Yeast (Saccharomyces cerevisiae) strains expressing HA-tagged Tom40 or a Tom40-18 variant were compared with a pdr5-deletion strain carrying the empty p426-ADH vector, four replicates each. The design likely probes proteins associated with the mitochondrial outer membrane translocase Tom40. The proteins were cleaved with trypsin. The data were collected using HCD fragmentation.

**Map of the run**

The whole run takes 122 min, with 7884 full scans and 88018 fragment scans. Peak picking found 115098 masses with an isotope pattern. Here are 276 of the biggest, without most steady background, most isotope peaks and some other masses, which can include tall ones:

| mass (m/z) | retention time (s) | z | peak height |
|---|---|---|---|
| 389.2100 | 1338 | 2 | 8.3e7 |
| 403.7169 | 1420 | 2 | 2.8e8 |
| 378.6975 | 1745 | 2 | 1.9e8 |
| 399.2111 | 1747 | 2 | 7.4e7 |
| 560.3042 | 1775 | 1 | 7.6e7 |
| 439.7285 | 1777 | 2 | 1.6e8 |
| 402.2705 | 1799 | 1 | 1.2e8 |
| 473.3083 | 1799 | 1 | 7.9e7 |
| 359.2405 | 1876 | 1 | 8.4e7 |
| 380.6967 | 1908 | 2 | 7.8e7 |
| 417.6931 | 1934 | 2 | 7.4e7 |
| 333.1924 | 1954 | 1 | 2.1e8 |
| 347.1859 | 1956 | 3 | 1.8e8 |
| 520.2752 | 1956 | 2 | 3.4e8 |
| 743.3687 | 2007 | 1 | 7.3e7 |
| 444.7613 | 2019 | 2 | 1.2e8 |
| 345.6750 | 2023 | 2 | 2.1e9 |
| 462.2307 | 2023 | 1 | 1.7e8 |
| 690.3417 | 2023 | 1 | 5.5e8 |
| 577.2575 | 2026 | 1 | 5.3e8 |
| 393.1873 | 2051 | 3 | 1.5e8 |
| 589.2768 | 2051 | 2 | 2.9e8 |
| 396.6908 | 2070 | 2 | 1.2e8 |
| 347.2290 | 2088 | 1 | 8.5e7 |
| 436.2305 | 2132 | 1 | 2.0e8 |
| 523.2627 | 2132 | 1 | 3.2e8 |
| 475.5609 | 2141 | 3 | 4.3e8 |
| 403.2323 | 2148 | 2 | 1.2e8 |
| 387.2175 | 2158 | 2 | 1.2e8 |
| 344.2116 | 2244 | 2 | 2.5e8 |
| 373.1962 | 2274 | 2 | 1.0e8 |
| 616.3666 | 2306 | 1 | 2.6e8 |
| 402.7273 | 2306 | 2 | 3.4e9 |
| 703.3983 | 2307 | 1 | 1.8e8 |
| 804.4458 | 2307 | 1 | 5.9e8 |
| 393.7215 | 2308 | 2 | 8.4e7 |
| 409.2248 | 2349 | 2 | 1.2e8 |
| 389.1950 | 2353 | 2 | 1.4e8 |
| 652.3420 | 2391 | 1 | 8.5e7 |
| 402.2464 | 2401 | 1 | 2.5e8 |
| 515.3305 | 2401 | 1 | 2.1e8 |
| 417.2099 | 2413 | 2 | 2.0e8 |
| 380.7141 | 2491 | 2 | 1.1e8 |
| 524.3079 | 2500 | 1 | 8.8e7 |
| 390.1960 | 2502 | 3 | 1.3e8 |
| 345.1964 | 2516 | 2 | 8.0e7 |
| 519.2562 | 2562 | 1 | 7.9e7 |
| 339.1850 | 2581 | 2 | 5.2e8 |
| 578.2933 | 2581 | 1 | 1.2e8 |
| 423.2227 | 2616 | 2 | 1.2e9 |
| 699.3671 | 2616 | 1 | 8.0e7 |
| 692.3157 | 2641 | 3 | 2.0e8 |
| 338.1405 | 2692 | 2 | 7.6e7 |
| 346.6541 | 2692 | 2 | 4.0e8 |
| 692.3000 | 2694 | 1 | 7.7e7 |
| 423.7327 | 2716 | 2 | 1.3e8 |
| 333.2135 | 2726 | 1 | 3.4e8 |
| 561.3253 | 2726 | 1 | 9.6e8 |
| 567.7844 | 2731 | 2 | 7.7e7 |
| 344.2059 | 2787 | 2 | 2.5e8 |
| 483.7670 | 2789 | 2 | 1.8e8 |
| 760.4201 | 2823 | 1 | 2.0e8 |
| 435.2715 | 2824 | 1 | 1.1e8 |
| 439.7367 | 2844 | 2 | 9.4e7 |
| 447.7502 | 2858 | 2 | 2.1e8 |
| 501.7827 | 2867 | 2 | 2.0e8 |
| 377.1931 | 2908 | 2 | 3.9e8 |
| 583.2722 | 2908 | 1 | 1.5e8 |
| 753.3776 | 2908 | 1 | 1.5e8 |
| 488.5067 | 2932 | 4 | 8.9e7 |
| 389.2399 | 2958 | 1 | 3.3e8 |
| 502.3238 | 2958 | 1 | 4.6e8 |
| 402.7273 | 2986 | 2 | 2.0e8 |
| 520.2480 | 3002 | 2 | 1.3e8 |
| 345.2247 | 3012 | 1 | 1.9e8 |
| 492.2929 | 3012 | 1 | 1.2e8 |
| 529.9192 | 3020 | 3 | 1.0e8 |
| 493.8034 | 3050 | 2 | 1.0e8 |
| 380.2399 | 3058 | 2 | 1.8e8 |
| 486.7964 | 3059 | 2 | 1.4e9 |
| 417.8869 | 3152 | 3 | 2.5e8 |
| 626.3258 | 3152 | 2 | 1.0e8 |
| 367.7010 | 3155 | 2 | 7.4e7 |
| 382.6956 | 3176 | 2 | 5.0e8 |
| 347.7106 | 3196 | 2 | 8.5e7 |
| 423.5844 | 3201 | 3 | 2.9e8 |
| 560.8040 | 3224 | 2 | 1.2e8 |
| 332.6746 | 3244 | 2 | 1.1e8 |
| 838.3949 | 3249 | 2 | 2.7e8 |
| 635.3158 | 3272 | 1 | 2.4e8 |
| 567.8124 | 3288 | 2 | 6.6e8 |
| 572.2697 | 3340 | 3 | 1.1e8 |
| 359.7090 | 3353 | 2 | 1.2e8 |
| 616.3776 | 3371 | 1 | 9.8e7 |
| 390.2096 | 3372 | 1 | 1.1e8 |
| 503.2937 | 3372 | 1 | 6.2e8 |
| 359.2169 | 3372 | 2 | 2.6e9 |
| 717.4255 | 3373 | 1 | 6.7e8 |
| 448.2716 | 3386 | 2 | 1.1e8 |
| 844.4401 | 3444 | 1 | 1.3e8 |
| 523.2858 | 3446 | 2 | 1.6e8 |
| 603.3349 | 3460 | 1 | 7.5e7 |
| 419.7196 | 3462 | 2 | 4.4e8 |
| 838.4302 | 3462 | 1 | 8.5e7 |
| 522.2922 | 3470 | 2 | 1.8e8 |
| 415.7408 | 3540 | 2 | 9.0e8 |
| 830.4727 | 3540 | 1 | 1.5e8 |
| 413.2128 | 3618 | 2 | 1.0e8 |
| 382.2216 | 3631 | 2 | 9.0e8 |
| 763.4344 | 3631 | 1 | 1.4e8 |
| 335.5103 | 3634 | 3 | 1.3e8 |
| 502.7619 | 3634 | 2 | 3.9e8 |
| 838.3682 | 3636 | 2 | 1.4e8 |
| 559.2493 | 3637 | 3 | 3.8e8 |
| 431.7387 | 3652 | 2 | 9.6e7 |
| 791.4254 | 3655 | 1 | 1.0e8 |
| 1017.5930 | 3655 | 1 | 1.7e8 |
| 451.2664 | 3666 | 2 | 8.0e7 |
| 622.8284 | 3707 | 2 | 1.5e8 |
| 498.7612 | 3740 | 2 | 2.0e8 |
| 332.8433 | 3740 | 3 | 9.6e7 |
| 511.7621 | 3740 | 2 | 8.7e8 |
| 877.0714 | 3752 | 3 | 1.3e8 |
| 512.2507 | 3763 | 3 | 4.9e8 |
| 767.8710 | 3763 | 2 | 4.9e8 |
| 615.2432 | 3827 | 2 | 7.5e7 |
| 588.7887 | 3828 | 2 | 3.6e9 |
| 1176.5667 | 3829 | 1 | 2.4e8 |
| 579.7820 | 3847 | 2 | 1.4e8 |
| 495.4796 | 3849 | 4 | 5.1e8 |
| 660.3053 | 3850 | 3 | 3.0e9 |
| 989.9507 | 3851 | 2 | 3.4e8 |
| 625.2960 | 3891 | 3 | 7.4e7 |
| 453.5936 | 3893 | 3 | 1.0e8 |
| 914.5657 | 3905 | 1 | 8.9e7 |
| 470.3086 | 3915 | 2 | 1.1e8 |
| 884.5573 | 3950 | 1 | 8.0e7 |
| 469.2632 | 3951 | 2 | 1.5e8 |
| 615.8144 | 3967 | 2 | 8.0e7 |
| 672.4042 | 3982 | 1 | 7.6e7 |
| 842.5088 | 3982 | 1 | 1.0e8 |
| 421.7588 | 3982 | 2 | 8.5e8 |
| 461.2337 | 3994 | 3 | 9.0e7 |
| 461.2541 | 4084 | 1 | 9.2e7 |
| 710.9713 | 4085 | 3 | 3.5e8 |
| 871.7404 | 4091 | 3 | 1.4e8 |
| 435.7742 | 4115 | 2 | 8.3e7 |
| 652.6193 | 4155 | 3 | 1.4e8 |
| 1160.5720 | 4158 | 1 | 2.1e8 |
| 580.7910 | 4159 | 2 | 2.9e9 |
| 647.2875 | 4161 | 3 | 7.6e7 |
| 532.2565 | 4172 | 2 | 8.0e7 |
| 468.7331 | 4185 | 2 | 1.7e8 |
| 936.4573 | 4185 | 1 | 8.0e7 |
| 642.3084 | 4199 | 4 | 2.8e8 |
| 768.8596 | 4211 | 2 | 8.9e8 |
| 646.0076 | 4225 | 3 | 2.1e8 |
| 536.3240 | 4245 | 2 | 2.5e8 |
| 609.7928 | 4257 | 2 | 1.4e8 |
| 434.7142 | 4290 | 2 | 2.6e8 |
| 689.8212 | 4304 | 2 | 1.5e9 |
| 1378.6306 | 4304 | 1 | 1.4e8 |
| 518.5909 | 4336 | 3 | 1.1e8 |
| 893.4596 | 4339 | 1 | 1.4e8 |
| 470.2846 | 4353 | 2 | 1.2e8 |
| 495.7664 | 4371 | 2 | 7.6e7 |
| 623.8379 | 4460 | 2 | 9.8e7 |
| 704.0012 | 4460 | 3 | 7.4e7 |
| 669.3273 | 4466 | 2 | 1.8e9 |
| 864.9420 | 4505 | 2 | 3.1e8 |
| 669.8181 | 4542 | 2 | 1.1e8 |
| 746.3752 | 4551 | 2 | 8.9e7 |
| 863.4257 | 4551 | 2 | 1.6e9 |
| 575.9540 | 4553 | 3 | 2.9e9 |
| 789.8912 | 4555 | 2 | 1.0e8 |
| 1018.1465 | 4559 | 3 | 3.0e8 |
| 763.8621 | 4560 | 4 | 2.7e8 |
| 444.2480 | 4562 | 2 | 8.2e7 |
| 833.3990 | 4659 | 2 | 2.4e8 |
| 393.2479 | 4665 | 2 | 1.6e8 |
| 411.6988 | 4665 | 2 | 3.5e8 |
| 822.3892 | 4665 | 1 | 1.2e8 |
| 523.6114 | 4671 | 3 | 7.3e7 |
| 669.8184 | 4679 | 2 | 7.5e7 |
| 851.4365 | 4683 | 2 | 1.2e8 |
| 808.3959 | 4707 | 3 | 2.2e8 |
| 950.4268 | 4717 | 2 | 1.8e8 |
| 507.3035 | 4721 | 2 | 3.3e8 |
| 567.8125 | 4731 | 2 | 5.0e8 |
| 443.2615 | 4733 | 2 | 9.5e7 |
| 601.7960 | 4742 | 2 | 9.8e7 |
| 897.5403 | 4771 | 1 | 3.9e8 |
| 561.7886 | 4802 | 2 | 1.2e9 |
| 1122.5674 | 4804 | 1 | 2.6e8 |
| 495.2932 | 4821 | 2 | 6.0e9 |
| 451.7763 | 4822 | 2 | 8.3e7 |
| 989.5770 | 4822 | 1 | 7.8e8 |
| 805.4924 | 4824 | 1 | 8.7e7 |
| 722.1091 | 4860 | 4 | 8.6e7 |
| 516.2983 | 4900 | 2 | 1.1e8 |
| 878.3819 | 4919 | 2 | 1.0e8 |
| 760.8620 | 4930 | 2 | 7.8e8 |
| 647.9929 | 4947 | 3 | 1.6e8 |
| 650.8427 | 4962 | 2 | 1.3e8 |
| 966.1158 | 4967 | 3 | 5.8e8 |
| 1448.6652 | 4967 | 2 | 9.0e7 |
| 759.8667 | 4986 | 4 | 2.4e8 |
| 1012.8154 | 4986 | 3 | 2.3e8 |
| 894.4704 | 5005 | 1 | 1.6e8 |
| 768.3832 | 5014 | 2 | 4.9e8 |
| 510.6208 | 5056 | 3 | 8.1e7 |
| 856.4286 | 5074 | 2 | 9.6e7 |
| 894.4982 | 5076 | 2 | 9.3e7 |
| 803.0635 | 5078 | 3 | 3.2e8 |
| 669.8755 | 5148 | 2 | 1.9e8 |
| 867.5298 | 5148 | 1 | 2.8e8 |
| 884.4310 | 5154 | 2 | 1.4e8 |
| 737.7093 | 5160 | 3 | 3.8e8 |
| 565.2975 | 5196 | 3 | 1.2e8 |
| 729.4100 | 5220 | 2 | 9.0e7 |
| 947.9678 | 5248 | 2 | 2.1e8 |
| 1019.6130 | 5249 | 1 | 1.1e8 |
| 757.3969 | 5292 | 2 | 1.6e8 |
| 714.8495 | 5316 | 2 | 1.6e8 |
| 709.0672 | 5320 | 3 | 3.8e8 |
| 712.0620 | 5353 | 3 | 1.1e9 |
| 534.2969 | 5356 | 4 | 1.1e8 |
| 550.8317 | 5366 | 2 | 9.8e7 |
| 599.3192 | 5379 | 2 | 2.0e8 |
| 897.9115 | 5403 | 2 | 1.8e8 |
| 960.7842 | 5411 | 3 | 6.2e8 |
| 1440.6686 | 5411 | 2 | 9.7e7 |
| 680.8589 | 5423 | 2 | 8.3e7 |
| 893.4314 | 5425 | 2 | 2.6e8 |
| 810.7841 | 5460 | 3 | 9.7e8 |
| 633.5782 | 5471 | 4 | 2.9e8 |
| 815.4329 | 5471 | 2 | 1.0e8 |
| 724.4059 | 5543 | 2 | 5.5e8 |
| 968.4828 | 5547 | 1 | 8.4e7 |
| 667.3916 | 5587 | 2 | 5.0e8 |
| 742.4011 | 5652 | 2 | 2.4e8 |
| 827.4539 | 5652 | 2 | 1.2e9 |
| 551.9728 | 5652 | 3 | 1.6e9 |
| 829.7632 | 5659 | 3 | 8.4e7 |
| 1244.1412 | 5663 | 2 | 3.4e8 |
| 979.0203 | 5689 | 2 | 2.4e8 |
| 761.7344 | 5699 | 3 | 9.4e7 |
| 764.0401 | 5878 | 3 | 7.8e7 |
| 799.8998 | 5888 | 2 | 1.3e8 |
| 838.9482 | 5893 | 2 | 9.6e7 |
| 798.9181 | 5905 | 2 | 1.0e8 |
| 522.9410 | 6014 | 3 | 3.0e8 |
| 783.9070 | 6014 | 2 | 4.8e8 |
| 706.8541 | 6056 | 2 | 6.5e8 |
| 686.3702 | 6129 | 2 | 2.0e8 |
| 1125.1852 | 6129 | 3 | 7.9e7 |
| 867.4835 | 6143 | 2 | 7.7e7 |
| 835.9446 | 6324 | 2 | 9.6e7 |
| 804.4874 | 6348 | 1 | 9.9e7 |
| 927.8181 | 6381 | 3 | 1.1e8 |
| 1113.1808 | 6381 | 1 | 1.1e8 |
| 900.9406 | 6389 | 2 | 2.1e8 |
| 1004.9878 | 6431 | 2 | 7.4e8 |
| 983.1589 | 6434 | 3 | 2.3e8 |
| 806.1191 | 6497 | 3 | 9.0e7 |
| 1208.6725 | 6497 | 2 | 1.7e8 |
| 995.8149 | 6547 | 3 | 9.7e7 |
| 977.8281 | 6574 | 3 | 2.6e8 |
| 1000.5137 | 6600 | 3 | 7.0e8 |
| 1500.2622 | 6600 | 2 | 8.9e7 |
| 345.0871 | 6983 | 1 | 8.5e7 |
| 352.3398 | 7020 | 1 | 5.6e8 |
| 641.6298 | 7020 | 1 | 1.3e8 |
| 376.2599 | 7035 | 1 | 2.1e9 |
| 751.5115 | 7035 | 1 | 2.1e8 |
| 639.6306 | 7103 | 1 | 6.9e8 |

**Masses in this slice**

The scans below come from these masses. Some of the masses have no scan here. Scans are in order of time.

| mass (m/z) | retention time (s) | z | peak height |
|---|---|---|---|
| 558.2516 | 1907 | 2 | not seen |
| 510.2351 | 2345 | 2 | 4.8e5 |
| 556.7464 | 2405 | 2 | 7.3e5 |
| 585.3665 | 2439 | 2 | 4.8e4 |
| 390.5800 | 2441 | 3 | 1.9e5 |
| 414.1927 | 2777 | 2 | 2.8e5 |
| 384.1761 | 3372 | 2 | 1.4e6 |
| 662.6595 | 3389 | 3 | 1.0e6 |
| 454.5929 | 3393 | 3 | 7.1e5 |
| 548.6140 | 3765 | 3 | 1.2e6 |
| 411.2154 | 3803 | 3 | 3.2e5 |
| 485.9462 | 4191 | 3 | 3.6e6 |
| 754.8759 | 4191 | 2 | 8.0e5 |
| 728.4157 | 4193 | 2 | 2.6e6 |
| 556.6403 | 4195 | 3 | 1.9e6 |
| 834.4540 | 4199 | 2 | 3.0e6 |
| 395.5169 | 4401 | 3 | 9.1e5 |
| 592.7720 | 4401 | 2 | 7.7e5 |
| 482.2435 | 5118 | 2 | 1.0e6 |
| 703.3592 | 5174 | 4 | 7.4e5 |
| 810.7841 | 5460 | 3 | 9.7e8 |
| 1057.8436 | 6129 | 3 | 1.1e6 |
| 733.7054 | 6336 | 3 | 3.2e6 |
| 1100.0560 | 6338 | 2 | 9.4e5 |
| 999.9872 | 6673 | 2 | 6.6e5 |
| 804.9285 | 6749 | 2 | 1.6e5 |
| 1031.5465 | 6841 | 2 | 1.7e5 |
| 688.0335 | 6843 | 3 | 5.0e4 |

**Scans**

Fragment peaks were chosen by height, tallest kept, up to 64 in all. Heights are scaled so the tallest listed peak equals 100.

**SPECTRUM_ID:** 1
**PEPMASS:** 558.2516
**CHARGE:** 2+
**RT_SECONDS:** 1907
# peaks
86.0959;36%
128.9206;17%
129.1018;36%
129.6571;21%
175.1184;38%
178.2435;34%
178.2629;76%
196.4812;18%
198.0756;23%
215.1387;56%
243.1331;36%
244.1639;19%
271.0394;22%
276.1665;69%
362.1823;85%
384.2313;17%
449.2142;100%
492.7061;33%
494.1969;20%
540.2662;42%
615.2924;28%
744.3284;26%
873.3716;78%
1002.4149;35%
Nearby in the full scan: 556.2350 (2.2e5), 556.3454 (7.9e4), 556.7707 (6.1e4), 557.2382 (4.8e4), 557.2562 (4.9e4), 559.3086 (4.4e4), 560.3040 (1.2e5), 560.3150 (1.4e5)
Top candidate: IEEESHDTR
Confidence: 99%
Labelled peaks: 86.10 -> imm. L/I | 175.12 -> y1 | 215.14 -> a2 | 243.13 -> b2 | 276.17 -> y2 | 492.71 -> y8-H2O^2 | 615.29 -> y5 | 744.33 -> y6 | 873.37 -> y7 | 1002.41 -> y8

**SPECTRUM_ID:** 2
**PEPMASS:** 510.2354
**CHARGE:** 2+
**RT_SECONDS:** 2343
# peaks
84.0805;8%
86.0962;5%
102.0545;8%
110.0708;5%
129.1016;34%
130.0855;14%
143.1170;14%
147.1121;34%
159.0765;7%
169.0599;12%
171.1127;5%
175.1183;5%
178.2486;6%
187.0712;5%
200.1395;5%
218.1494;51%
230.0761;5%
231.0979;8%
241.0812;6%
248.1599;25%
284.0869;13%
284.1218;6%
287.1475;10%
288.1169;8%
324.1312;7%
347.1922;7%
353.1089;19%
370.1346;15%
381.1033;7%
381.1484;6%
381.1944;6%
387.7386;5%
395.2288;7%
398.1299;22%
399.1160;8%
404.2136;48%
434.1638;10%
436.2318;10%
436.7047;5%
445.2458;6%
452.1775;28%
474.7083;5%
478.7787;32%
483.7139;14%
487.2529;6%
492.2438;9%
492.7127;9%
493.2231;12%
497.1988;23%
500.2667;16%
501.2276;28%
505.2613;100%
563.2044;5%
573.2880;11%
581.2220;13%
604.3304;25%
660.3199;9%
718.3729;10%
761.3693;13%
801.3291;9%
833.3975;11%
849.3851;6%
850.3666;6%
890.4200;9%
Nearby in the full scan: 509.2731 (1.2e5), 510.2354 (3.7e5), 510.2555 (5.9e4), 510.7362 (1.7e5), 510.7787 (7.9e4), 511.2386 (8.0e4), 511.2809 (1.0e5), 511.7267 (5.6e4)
Top candidate: EGDNVTGEAK
Confidence: 99%
Labelled peaks: 84.08 -> imm. K-NH3 | 102.05 -> a1 | 129.10 -> y1-H2O | 130.09 -> y1-NH3 | 147.11 -> y1 | 159.08 -> a2 | 169.06 -> b2-H2O | 187.07 -> b2 | 200.14 -> y2-H2O | 218.15 -> y2 | 230.08 -> internal DN | 284.09 -> b3-H2O | 288.12 -> internal TGE | 347.19 -> y3 | 398.13 -> b4-H2O | 399.12 -> b4-NH3 | 404.21 -> y4 | 436.70 -> y9-H2O^2 | 487.25 -> y5-H2O | 497.20 -> b5-H2O | 501.23 -> precursor-H2O^2 | 505.26 -> y5 | 604.33 -> y6 | 718.37 -> y7 | 833.40 -> y8 | 890.42 -> y9

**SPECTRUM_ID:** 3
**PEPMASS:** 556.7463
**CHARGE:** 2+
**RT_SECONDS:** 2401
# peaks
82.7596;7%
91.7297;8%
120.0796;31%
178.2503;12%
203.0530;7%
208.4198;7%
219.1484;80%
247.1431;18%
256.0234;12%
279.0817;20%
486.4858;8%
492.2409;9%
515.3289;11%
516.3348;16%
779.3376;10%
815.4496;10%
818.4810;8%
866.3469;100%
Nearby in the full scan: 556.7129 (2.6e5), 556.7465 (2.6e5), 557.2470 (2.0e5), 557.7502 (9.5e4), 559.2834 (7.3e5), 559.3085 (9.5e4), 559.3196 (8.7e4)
Top candidate: FVSGDDGSNSK
Confidence: 60%
Labelled peaks: 120.08 -> imm. F | 219.15 -> a2 | 247.14 -> b2 | 492.24 -> y5 | 866.35 -> y9

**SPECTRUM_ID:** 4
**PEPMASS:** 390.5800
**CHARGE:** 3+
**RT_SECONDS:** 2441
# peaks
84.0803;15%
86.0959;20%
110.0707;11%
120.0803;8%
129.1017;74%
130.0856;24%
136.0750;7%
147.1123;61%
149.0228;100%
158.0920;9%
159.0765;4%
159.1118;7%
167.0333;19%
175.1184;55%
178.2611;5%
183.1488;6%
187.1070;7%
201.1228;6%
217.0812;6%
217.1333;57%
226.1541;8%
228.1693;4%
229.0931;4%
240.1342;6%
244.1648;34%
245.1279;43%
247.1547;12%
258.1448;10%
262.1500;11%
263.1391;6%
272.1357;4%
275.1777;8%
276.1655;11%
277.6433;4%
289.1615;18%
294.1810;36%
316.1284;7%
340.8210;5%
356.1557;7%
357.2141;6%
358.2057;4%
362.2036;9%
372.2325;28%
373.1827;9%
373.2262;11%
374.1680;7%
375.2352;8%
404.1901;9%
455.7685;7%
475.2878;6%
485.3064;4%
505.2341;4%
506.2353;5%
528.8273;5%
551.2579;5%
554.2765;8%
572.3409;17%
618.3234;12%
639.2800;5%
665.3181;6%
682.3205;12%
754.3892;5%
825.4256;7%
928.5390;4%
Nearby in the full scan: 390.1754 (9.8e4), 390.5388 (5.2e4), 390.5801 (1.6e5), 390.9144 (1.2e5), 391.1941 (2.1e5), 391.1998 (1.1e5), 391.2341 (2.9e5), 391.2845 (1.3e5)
Top candidate: IKEVKPISQK
Confidence: 95%
Labelled peaks: 84.08 -> imm. K-NH3 | 86.10 -> imm. L/I | 129.10 -> y1-H2O | 130.09 -> y1-NH3 | 147.11 -> y1 | 258.14 -> y2-NH3 | 362.20 -> y3 | 455.77 -> y8-H2O^2 | 475.29 -> y4 | 528.83 -> y9^2 | 572.34 -> y5 | 928.54 -> y8

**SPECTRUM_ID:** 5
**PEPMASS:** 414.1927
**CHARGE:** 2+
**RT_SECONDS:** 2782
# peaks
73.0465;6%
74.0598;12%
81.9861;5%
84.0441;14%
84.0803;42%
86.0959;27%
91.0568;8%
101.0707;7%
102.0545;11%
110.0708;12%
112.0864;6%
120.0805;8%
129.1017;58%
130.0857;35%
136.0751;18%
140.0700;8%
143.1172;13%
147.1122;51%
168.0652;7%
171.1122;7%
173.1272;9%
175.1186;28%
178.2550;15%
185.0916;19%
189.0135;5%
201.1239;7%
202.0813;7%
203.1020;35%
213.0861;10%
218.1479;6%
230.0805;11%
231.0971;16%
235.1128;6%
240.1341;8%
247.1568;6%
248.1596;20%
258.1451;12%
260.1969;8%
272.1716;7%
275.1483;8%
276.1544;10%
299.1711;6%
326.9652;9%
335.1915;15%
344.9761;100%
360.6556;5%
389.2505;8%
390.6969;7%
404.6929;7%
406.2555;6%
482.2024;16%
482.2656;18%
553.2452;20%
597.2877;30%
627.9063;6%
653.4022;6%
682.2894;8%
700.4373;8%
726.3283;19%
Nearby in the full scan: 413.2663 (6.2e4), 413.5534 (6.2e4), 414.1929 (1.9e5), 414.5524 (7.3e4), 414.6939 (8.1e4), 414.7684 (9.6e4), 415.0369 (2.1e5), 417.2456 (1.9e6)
Top candidate: TEDFSTK
Confidence: 99%
Labelled peaks: 74.06 -> a1 | 84.04 -> imm. E-H2O | 84.08 -> imm. K-NH3 | 102.05 -> imm. E | 120.08 -> imm. F | 129.10 -> y1-H2O | 130.09 -> y1-NH3 | 147.11 -> y1 | 203.10 -> a2 | 213.09 -> b2-H2O | 231.10 -> b2 | 248.16 -> y2 | 335.19 -> y3 | 597.29 -> y5 | 726.33 -> y6

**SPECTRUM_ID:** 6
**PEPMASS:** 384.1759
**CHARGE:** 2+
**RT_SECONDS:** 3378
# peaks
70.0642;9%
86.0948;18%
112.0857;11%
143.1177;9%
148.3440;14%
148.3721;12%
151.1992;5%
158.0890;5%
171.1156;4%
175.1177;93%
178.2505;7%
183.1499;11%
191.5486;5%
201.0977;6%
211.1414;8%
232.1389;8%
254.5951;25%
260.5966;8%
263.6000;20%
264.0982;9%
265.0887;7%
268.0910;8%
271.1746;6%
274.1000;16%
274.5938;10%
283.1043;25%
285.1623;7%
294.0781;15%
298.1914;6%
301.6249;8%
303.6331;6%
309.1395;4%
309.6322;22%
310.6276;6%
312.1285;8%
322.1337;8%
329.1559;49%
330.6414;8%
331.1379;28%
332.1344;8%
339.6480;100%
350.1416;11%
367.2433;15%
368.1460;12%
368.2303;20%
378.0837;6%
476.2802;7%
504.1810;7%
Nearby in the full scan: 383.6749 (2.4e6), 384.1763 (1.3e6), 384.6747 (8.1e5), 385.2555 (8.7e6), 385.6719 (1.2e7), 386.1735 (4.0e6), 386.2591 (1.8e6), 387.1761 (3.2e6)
Top candidate: unidentified

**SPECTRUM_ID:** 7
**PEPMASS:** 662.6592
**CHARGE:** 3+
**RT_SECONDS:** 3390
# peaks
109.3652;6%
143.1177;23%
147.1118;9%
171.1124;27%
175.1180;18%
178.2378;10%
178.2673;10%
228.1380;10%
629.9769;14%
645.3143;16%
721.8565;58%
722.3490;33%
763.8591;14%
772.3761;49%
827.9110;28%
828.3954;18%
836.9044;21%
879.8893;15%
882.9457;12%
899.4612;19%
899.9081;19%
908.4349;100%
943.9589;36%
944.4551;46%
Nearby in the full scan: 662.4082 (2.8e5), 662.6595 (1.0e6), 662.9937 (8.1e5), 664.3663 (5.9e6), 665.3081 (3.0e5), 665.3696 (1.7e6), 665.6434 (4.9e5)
Top candidate: VAGSQTGTTHTINEEERR
Confidence: 90%
Labelled peaks: 143.12 -> a2 | 171.11 -> b2 | 175.12 -> y1 | 228.14 -> b3 | 721.86 -> y12^2 | 763.86 -> b15^2 | 772.38 -> y13^2 | 828.40 -> b16^2 | 899.91 -> y16-NH3^2 | 908.43 -> y16^2 | 943.96 -> y17^2 | 944.46 -> y17^2 M+1

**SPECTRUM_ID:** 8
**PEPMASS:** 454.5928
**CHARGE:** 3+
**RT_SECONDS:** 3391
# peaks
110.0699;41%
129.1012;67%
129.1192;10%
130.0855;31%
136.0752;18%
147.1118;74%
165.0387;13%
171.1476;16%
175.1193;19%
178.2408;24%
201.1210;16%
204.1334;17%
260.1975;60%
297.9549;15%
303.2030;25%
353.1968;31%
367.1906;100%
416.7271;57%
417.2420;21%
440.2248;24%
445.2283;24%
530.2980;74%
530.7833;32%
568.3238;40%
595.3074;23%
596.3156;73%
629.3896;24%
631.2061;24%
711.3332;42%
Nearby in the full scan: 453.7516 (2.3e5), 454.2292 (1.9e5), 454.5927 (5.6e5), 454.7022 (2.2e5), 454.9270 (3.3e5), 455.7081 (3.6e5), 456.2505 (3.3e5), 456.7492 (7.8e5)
Top candidate: ARPDGVHVINVGK
Confidence: 99%
Labelled peaks: 110.07 -> imm. H | 129.10 -> y1-H2O | 130.09 -> y1-NH3 | 147.11 -> y1 | 204.13 -> y2 | 303.20 -> y3 | 367.19 -> b7^2 | 416.73 -> b8^2 | 417.24 -> y4 | 440.22 -> b4 | 530.30 -> b10^2 | 568.32 -> a6 | 596.32 -> b6 | 629.39 -> y6

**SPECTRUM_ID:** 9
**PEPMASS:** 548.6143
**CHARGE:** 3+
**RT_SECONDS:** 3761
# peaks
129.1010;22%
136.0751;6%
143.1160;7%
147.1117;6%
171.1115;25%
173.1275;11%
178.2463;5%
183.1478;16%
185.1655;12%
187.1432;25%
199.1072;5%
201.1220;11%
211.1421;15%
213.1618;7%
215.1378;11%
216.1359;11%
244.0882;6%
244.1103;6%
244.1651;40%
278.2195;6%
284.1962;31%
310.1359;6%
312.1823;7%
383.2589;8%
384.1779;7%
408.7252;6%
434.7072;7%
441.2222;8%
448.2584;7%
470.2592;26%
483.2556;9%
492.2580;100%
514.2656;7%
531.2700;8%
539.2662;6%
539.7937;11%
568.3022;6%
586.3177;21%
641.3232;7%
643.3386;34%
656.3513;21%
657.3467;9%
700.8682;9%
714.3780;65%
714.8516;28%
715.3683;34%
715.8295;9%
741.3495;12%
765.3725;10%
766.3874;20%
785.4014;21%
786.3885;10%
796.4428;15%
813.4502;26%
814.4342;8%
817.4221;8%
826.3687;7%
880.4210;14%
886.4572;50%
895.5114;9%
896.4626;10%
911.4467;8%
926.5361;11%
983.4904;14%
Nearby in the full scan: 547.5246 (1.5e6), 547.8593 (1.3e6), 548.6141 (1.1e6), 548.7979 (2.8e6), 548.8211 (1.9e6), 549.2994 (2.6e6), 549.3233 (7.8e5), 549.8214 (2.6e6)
Top candidate: SKFEQLGIHYEHR
Confidence: 99%
Labelled peaks: 136.08 -> imm. Y | 199.11 -> b2-NH3 | 216.14 -> b2 | 312.18 -> y2 | 441.22 -> y3 | 641.32 -> y10^2 | 714.85 -> y11^2 | 715.37 -> b6-H2O | 741.35 -> y5 | 886.46 -> b8-NH3 | 911.45 -> y7

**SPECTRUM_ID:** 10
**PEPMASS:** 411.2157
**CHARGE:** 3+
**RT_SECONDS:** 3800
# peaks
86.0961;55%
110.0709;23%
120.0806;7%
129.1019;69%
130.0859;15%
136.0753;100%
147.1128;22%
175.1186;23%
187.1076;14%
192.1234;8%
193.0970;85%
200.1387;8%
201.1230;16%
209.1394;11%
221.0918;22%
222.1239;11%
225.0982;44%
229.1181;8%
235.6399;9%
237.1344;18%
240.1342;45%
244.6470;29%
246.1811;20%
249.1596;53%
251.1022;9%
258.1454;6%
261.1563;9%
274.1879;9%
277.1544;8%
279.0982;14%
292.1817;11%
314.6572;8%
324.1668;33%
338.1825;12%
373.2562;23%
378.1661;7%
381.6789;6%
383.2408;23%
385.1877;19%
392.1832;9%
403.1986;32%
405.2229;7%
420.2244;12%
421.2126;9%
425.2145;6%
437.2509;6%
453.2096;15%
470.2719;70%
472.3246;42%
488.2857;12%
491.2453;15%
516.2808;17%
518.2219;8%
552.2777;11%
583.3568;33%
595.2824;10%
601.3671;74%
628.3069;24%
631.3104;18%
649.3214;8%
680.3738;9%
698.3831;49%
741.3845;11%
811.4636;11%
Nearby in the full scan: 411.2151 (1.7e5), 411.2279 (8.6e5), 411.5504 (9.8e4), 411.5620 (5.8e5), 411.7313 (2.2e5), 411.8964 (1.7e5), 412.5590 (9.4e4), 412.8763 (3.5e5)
Top candidate: LYDVIHTENK
Confidence: 99%
Labelled peaks: 86.10 -> imm. L/I | 110.07 -> imm. H | 129.10 -> y1-H2O | 130.09 -> y1-NH3 | 136.08 -> imm. Y | 147.11 -> y1 | 249.16 -> a2 | 261.16 -> y2 | 277.15 -> b2 | 314.66 -> y5^2 | 378.17 -> internal YDV | 392.18 -> b3 | 491.25 -> b4 | 628.31 -> y5 | 741.38 -> b6

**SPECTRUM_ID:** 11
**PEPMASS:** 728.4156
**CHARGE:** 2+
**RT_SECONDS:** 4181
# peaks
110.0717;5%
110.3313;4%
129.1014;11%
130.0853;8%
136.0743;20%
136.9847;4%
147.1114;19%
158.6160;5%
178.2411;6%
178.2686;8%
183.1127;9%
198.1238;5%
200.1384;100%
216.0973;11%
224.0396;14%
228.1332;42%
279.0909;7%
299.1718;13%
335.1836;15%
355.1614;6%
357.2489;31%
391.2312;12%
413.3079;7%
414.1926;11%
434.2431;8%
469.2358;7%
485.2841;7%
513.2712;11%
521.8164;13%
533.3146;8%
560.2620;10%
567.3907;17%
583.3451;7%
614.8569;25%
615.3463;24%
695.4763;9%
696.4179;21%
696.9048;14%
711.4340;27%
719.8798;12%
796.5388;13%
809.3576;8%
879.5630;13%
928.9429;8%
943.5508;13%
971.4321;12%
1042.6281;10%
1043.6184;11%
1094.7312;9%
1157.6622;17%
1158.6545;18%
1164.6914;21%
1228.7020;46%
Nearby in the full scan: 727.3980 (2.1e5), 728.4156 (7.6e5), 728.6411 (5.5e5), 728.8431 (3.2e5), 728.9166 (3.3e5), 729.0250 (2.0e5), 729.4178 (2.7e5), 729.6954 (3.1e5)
Top candidate: NIADVM(ox)TKPLPIK
Confidence: 99%
Labelled peaks: 129.10 -> y1-H2O | 130.09 -> y1-NH3 | 147.11 -> y1 | 200.14 -> a2 | 228.13 -> b2 | 299.17 -> b3 | 357.25 -> y3 | 414.19 -> b4 | 513.27 -> b5 | 521.82 -> y9^2 | 567.39 -> y5 | 614.86 -> y11^2 | 695.48 -> y6 | 696.42 -> precursor-CH4SO^2 | 796.54 -> y7 | 879.56 -> y8-CH4SO | 943.55 -> y8 | 1042.63 -> y9 | 1157.66 -> y10 | 1164.69 -> y11-CH4SO | 1228.70 -> y11

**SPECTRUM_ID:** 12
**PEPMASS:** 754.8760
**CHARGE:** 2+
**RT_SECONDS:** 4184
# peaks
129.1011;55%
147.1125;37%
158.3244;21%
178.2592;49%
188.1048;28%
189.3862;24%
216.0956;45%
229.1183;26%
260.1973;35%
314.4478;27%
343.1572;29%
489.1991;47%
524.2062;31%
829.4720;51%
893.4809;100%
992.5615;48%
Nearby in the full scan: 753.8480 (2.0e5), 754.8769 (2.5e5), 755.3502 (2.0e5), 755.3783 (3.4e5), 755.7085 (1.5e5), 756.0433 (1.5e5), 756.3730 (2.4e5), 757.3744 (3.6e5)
Top candidate: LDNC[+71.0371]VM[+15.9949]TSQGILK
Confidence: 90%
Labelled peaks: 129.10 -> y1-H2O | 147.11 -> y1 | 229.12 -> b2 | 260.20 -> y2 | 343.16 -> b3 | 893.48 -> y8 | 992.56 -> y9

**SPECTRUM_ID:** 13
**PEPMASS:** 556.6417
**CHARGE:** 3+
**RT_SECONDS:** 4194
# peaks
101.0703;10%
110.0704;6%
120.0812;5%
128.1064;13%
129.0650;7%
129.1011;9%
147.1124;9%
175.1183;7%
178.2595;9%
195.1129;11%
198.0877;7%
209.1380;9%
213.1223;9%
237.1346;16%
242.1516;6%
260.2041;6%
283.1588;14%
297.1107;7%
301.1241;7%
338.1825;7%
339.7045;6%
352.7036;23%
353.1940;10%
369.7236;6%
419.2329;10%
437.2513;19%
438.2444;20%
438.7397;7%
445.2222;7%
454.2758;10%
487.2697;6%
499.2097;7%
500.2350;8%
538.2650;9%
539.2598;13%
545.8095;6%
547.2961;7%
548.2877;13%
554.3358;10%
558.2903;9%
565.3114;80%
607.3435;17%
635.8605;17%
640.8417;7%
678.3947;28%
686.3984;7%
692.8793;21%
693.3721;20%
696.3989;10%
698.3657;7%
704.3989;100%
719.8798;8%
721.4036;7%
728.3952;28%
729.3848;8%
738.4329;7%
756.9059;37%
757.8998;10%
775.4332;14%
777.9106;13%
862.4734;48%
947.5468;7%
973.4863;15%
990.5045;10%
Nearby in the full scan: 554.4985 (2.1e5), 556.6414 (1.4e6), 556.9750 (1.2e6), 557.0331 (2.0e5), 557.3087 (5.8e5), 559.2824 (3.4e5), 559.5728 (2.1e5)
Top candidate: HVTVQIQSAPPSYIK
Confidence: 99%
Labelled peaks: 101.07 -> imm. Q | 110.07 -> imm. H | 129.10 -> y1-H2O | 147.11 -> y1 | 195.11 -> internal PP | 209.14 -> a2 | 237.13 -> b2 | 242.15 -> internal QI | 283.16 -> b5^2 | 338.18 -> b3 | 339.70 -> b6^2 | 352.70 -> y6^2 | 437.25 -> b4 | 438.24 -> b8-H2O^2 | 547.30 -> b5-H2O | 548.29 -> b5-NH3 | 558.29 -> internal PPSYI | 565.31 -> b5 | 607.34 -> y5 | 678.39 -> b6 | 704.40 -> y6 | 775.43 -> y7 | 862.47 -> y8

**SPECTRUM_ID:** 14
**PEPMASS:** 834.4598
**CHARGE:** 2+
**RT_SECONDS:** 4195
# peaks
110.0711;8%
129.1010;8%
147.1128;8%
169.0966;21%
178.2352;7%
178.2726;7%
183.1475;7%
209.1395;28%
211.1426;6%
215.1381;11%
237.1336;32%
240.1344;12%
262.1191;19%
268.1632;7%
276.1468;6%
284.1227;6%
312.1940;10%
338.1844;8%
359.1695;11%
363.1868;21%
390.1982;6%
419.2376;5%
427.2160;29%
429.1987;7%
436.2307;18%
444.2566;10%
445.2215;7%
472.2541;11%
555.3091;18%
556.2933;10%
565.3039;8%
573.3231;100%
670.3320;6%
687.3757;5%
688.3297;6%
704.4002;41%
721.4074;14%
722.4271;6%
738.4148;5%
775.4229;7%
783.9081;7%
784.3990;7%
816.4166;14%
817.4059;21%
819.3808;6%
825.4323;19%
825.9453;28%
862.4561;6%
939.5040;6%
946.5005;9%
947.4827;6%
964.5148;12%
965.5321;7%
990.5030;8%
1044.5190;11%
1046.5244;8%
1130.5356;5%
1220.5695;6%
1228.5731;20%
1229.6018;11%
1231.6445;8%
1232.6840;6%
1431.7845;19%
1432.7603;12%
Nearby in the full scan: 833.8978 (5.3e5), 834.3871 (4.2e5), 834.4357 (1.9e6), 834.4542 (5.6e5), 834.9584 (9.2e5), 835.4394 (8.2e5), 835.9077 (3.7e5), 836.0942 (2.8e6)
Same neutral mass as scan 13, at another charge and at about the same time. Recurring here: scan 13's b2, b3, b5, y1, y6, y7 and y8.
Top candidate: HVTVQIQSAPPSYIK
Confidence: 99%
Labelled peaks: 110.07 -> imm. H | 129.10 -> y1-H2O | 147.11 -> y1 | 209.14 -> a2 | 237.13 -> b2 | 338.18 -> b3 | 419.24 -> b4-H2O | 565.30 -> b5 | 687.38 -> y6-NH3 | 704.40 -> y6 | 775.42 -> y7 | 825.95 -> precursor-NH3^2 | 862.46 -> y8 | 946.50 -> b9-H2O | 947.48 -> b9-NH3 | 964.51 -> b9 | 990.50 -> y9 | 1231.64 -> y11 | 1431.78 -> y13

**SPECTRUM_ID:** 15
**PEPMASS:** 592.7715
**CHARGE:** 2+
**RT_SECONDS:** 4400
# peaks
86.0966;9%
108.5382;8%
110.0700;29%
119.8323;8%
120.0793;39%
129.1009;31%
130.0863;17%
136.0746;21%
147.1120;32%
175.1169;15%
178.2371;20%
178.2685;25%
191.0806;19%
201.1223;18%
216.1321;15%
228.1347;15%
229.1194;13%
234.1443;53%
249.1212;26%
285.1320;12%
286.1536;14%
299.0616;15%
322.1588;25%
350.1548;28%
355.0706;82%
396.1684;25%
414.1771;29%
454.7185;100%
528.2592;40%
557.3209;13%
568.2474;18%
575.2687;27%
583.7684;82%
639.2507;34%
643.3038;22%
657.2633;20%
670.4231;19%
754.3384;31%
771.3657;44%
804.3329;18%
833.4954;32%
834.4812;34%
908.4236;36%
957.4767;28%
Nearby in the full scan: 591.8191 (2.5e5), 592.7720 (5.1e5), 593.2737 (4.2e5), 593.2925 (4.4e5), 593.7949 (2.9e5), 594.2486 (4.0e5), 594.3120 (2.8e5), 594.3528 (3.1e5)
Top candidate: EFHQDFFSK
Confidence: 99%
Labelled peaks: 110.07 -> imm. H | 120.08 -> imm. F | 129.10 -> y1-H2O | 130.09 -> y1-NH3 | 147.11 -> y1 | 216.13 -> y2-H2O | 234.14 -> y2 | 249.12 -> a2 | 285.13 -> internal FH | 322.16 -> y5^2 | 396.17 -> b3-H2O | 414.18 -> b3 | 454.72 -> y7^2 | 528.26 -> y8^2 | 583.77 -> precursor-H2O^2 | 639.25 -> b5-H2O | 643.30 -> y5 | 657.26 -> b5 | 754.34 -> y6-NH3 | 771.37 -> y6 | 804.33 -> b6 | 908.42 -> y7

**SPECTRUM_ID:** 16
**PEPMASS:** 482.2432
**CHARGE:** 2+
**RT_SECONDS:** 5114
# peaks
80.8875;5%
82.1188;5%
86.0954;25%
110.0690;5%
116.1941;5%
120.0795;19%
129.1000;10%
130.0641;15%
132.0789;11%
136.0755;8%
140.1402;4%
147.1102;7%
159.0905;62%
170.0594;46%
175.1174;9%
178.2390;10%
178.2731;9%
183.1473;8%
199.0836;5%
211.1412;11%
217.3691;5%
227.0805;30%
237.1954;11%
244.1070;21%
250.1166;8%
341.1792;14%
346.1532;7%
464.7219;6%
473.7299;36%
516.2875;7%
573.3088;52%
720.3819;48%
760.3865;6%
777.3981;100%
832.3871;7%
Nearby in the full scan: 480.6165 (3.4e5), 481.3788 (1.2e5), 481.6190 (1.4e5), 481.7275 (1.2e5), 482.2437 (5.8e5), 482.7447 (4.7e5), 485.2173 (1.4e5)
Top candidate: WGFGNLNR
Confidence: 99%
Labelled peaks: 86.10 -> imm. L/I | 120.08 -> imm. F | 159.09 -> imm. W | 175.12 -> y1 | 244.11 -> b2 | 473.73 -> precursor-NH3^2 | 516.29 -> y4 | 573.31 -> y5 | 720.38 -> y6 | 777.40 -> y7

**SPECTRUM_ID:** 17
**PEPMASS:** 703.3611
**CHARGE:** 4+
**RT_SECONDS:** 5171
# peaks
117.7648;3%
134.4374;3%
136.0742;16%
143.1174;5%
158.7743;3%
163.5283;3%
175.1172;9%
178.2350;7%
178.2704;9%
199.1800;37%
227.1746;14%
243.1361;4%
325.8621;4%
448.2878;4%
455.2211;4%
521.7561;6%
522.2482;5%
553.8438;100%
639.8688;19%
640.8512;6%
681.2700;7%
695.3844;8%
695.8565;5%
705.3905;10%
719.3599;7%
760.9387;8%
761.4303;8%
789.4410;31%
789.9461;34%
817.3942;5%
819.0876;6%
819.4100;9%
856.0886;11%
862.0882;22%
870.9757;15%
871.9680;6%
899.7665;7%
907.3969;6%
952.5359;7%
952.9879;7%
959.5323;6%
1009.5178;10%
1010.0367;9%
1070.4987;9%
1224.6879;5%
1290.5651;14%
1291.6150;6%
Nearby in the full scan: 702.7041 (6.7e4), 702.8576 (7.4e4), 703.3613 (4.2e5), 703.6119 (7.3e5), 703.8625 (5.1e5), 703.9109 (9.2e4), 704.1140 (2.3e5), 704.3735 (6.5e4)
Top candidate: LIENADHNYYGIEGDPNALGLPIRR
Confidence: 90%
Labelled peaks: 136.07 -> imm. Y | 175.12 -> y1 | 199.18 -> a2 | 227.17 -> b2 | 448.29 -> y8^2 | 553.84 -> y10^2 | 639.87 -> y12^2 | 695.38 -> y13-H2O^2 | 760.94 -> y14^2 | 789.44 -> y15^2 | 789.95 -> y15^2 M+1 | 819.09 -> y22^3 | 862.09 -> y23^3 | 870.98 -> y16^2 | 899.77 -> y24^3 | 1009.52 -> y18^2 | 1070.50 -> b9 | 1290.57 -> b11

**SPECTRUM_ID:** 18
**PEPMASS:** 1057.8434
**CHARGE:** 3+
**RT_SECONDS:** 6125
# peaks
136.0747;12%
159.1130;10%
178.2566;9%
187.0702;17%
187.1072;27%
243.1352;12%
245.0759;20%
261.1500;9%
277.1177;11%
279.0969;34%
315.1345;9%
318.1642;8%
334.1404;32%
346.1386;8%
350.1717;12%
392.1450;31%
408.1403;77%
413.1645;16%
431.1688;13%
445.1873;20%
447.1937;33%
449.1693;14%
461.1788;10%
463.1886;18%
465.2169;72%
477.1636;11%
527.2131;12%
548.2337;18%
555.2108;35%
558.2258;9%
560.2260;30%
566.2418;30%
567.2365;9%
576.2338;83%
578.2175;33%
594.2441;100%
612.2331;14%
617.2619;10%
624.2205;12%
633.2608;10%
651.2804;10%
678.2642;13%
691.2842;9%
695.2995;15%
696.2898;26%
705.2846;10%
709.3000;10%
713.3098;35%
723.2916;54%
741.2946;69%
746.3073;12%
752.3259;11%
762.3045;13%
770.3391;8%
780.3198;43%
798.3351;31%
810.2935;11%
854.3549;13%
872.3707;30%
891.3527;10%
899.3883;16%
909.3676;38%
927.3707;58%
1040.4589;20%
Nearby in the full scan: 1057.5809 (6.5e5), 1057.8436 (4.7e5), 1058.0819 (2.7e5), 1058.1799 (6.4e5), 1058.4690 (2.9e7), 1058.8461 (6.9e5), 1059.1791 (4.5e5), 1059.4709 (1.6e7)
Top candidate: unassigned

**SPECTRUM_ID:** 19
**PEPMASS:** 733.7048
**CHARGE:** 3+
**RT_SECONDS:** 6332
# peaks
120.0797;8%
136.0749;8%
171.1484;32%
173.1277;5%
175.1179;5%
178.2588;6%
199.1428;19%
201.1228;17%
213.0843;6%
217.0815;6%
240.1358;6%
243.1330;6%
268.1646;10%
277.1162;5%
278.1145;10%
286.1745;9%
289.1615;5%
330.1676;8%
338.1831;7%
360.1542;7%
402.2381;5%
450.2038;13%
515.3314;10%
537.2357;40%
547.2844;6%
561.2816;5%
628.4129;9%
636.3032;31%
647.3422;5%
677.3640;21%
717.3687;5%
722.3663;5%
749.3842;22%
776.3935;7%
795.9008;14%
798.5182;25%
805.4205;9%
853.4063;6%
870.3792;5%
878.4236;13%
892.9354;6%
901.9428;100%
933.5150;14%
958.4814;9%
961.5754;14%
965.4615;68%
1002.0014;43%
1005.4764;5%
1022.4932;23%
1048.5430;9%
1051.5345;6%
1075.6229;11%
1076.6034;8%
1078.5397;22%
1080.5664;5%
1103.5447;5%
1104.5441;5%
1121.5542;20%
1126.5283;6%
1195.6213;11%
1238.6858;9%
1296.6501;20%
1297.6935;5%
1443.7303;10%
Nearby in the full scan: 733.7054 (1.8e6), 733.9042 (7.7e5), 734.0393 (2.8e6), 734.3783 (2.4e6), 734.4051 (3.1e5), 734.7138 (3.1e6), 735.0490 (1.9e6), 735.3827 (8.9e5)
Top candidate: EKFELFGGNVISELVSC[+71.0371]EK
Confidence: 90%
Labelled peaks: 120.08 -> imm. F | 240.14 -> b2-H2O | 330.17 -> internal ISE | 450.20 -> y3 | 537.24 -> y4 | 561.28 -> b10^2 | 636.30 -> y5 | 647.34 -> b5 | 749.38 -> y6 | 776.39 -> b6-H2O | 878.42 -> y7 | 965.46 -> y8 | 1005.48 -> b9-NH3 | 1022.49 -> b9 | 1078.54 -> y9 | 1103.54 -> b10-H2O | 1104.54 -> b10-NH3 | 1121.55 -> b10

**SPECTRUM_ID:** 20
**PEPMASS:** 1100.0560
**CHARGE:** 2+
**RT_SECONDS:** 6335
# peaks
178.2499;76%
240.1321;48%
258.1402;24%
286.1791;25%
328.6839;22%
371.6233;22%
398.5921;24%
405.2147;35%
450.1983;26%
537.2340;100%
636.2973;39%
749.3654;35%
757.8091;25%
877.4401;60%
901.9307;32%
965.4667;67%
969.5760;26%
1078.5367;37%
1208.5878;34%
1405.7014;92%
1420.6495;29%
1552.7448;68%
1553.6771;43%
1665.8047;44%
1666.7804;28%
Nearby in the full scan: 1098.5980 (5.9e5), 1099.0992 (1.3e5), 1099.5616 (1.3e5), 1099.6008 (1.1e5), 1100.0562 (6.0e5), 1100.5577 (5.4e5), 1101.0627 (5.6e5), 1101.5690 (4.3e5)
The same neutral mass as scan 19, at another charge and at about the same time. Recurring here: that scan's y3, y4, y5, y8 and y9.
Top candidate: EKFELFGGNVISELVSC[+71.0371]EK
Confidence: 90%
Labelled peaks: 240.13 -> b2-H2O | 258.14 -> b2 | 405.21 -> b3 | 450.20 -> y3 | 537.23 -> y4 | 636.30 -> y5 | 965.47 -> y8 | 1078.54 -> y9 | 1405.70 -> y13 | 1552.74 -> y14

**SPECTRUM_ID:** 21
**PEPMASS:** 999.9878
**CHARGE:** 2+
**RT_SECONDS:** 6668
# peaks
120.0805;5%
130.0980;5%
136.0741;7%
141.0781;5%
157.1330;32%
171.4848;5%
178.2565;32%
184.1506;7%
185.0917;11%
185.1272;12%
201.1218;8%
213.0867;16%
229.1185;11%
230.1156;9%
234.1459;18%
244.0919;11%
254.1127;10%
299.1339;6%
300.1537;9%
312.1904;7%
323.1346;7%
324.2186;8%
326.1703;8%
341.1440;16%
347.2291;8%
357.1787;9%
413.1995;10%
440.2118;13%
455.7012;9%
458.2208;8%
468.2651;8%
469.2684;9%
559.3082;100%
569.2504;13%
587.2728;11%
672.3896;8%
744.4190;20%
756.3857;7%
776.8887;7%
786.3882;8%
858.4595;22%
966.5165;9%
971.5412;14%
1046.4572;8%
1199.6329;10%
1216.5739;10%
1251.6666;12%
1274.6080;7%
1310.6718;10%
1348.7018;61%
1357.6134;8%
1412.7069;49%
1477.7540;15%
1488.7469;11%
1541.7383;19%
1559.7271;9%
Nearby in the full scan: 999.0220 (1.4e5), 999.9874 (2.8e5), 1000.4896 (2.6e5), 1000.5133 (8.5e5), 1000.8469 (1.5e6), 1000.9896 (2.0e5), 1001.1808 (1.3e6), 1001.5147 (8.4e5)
Top candidate: SPSSVEPVADMLM(ox)GLFFR
Confidence: 85%
Could also be: SPSSVEPVADM(ox)LMGLFFR, 5%
Labelled peaks (best match): 120.08 -> imm. F | 185.09 -> b2 | 254.11 -> b3-H2O | 326.17 -> internal VEP | 341.14 -> b4-H2O | 413.20 -> internal SVEP | 440.21 -> b5-H2O | 458.22 -> b5 | 569.25 -> b6-H2O | 587.27 -> b6 | 786.39 -> y6 | 966.52 -> y8-CH4SO | 1216.57 -> y10 | 1348.70 -> y12-CH4SO | 1412.71 -> y12 | 1541.74 -> y13
Looks chimeric with: AIDSSQTAGYHVDLTIQDLLDAIPDISK/3 at m/z 1000.51, with 185.13 -> b2 | 300.15 -> b3 | 347.23 -> y3 | 559.31 -> y5 | 672.39 -> y6 | 1559.73 -> b15

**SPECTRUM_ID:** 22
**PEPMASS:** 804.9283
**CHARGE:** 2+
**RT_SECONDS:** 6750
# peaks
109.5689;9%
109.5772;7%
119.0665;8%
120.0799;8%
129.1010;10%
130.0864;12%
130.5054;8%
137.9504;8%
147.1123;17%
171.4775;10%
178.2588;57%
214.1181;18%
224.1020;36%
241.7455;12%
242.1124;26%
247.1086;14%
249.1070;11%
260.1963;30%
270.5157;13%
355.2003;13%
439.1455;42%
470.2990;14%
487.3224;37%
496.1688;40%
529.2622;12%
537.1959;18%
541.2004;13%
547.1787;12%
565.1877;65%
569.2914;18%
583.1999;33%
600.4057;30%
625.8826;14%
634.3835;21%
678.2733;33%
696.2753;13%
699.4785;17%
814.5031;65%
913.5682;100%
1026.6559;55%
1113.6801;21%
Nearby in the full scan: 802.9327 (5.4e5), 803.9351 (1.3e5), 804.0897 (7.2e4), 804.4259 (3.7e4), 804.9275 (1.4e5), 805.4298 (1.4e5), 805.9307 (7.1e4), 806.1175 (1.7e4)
Top candidate: (pyro)-QDDPGSLVDVLNILK
Confidence: 99%
Labelled peaks: 129.10 -> y1-H2O | 130.09 -> y1-NH3 | 147.11 -> y1 | 224.10 -> internal PGS-H2O | 242.11 -> internal PGS | 260.20 -> y2 | 439.15 -> b4 | 470.30 -> y4-NH3 | 487.32 -> y4 | 496.17 -> b5 | 565.19 -> b6-H2O | 569.29 -> internal PGSLVD | 583.20 -> b6 | 600.41 -> y5 | 634.38 -> y12^2 | 678.27 -> b7-H2O | 696.28 -> b7 | 699.48 -> y6 | 814.50 -> y7 | 913.57 -> y8 | 1026.66 -> y9 | 1113.68 -> y10

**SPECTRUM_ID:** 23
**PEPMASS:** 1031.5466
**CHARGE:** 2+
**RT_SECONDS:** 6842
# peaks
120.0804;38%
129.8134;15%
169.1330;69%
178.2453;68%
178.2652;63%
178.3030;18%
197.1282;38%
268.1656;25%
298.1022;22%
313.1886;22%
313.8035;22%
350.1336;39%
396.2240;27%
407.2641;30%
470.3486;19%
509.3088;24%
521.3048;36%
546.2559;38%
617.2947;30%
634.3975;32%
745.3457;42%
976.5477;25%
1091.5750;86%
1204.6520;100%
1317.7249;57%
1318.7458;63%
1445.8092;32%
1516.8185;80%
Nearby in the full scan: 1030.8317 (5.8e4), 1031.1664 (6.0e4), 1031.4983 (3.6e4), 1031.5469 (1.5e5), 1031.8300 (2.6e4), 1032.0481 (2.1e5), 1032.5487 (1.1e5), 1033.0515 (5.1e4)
Top candidate: FSDPVAQLIDDNILNFLK
Confidence: 99%
Labelled peaks: 120.08 -> imm. F | 169.13 -> internal PV-CO | 197.13 -> internal PV | 268.17 -> internal PVA | 313.19 -> internal AQL | 350.13 -> b3 | 396.22 -> internal PVAQ | 407.26 -> y3 | 509.31 -> internal PVAQL | 521.30 -> y4 | 546.26 -> b5 | 617.29 -> b6 | 634.40 -> y5 | 745.35 -> b7 | 976.55 -> y8 | 1091.58 -> y9 | 1204.65 -> y10 | 1317.72 -> y11 | 1445.81 -> y12 | 1516.82 -> y13

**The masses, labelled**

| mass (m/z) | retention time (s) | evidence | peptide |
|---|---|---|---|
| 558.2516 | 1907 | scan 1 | IEEESHDTR |
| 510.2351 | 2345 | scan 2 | EGDNVTGEAK |
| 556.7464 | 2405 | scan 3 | FVSGDDGSNSK (uncertain) |
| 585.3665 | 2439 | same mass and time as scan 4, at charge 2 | IKEVKPISQK |
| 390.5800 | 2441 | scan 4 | IKEVKPISQK |
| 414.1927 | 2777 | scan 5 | TEDFSTK |
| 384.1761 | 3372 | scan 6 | unknown |
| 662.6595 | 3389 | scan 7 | VAGSQTGTTHTINEEERR |
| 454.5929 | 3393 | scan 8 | ARPDGVHVINVGK |
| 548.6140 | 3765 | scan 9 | SKFEQLGIHYEHR |
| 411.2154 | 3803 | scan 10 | LYDVIHTENK |
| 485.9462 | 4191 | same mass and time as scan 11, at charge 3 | NIADVM(ox)TKPLPIK |
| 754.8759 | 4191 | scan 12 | LDNC[+71.0371]VM[+15.9949]TSQGILK |
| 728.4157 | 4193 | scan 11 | NIADVM(ox)TKPLPIK |
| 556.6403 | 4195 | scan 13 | HVTVQIQSAPPSYIK |
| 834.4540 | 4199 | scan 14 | HVTVQIQSAPPSYIK |
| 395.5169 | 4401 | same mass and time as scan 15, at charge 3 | EFHQDFFSK |
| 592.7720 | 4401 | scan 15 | EFHQDFFSK |
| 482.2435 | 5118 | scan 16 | WGFGNLNR |
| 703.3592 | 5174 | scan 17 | LIENADHNYYGIEGDPNALGLPIRR |
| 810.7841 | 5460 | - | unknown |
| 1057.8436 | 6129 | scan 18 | unknown |
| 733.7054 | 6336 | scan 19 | EKFELFGGNVISELVSC[+71.0371]EK |
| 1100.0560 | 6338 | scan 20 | EKFELFGGNVISELVSC[+71.0371]EK |
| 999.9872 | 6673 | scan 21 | SPSSVEPVADMLM(ox)GLFFR (site uncertain) |
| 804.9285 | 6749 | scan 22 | (pyro)-QDDPGSLVDVLNILK |
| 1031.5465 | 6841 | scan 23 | FSDPVAQLIDDNILNFLK |
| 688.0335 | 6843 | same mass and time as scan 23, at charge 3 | FSDPVAQLIDDNILNFLK |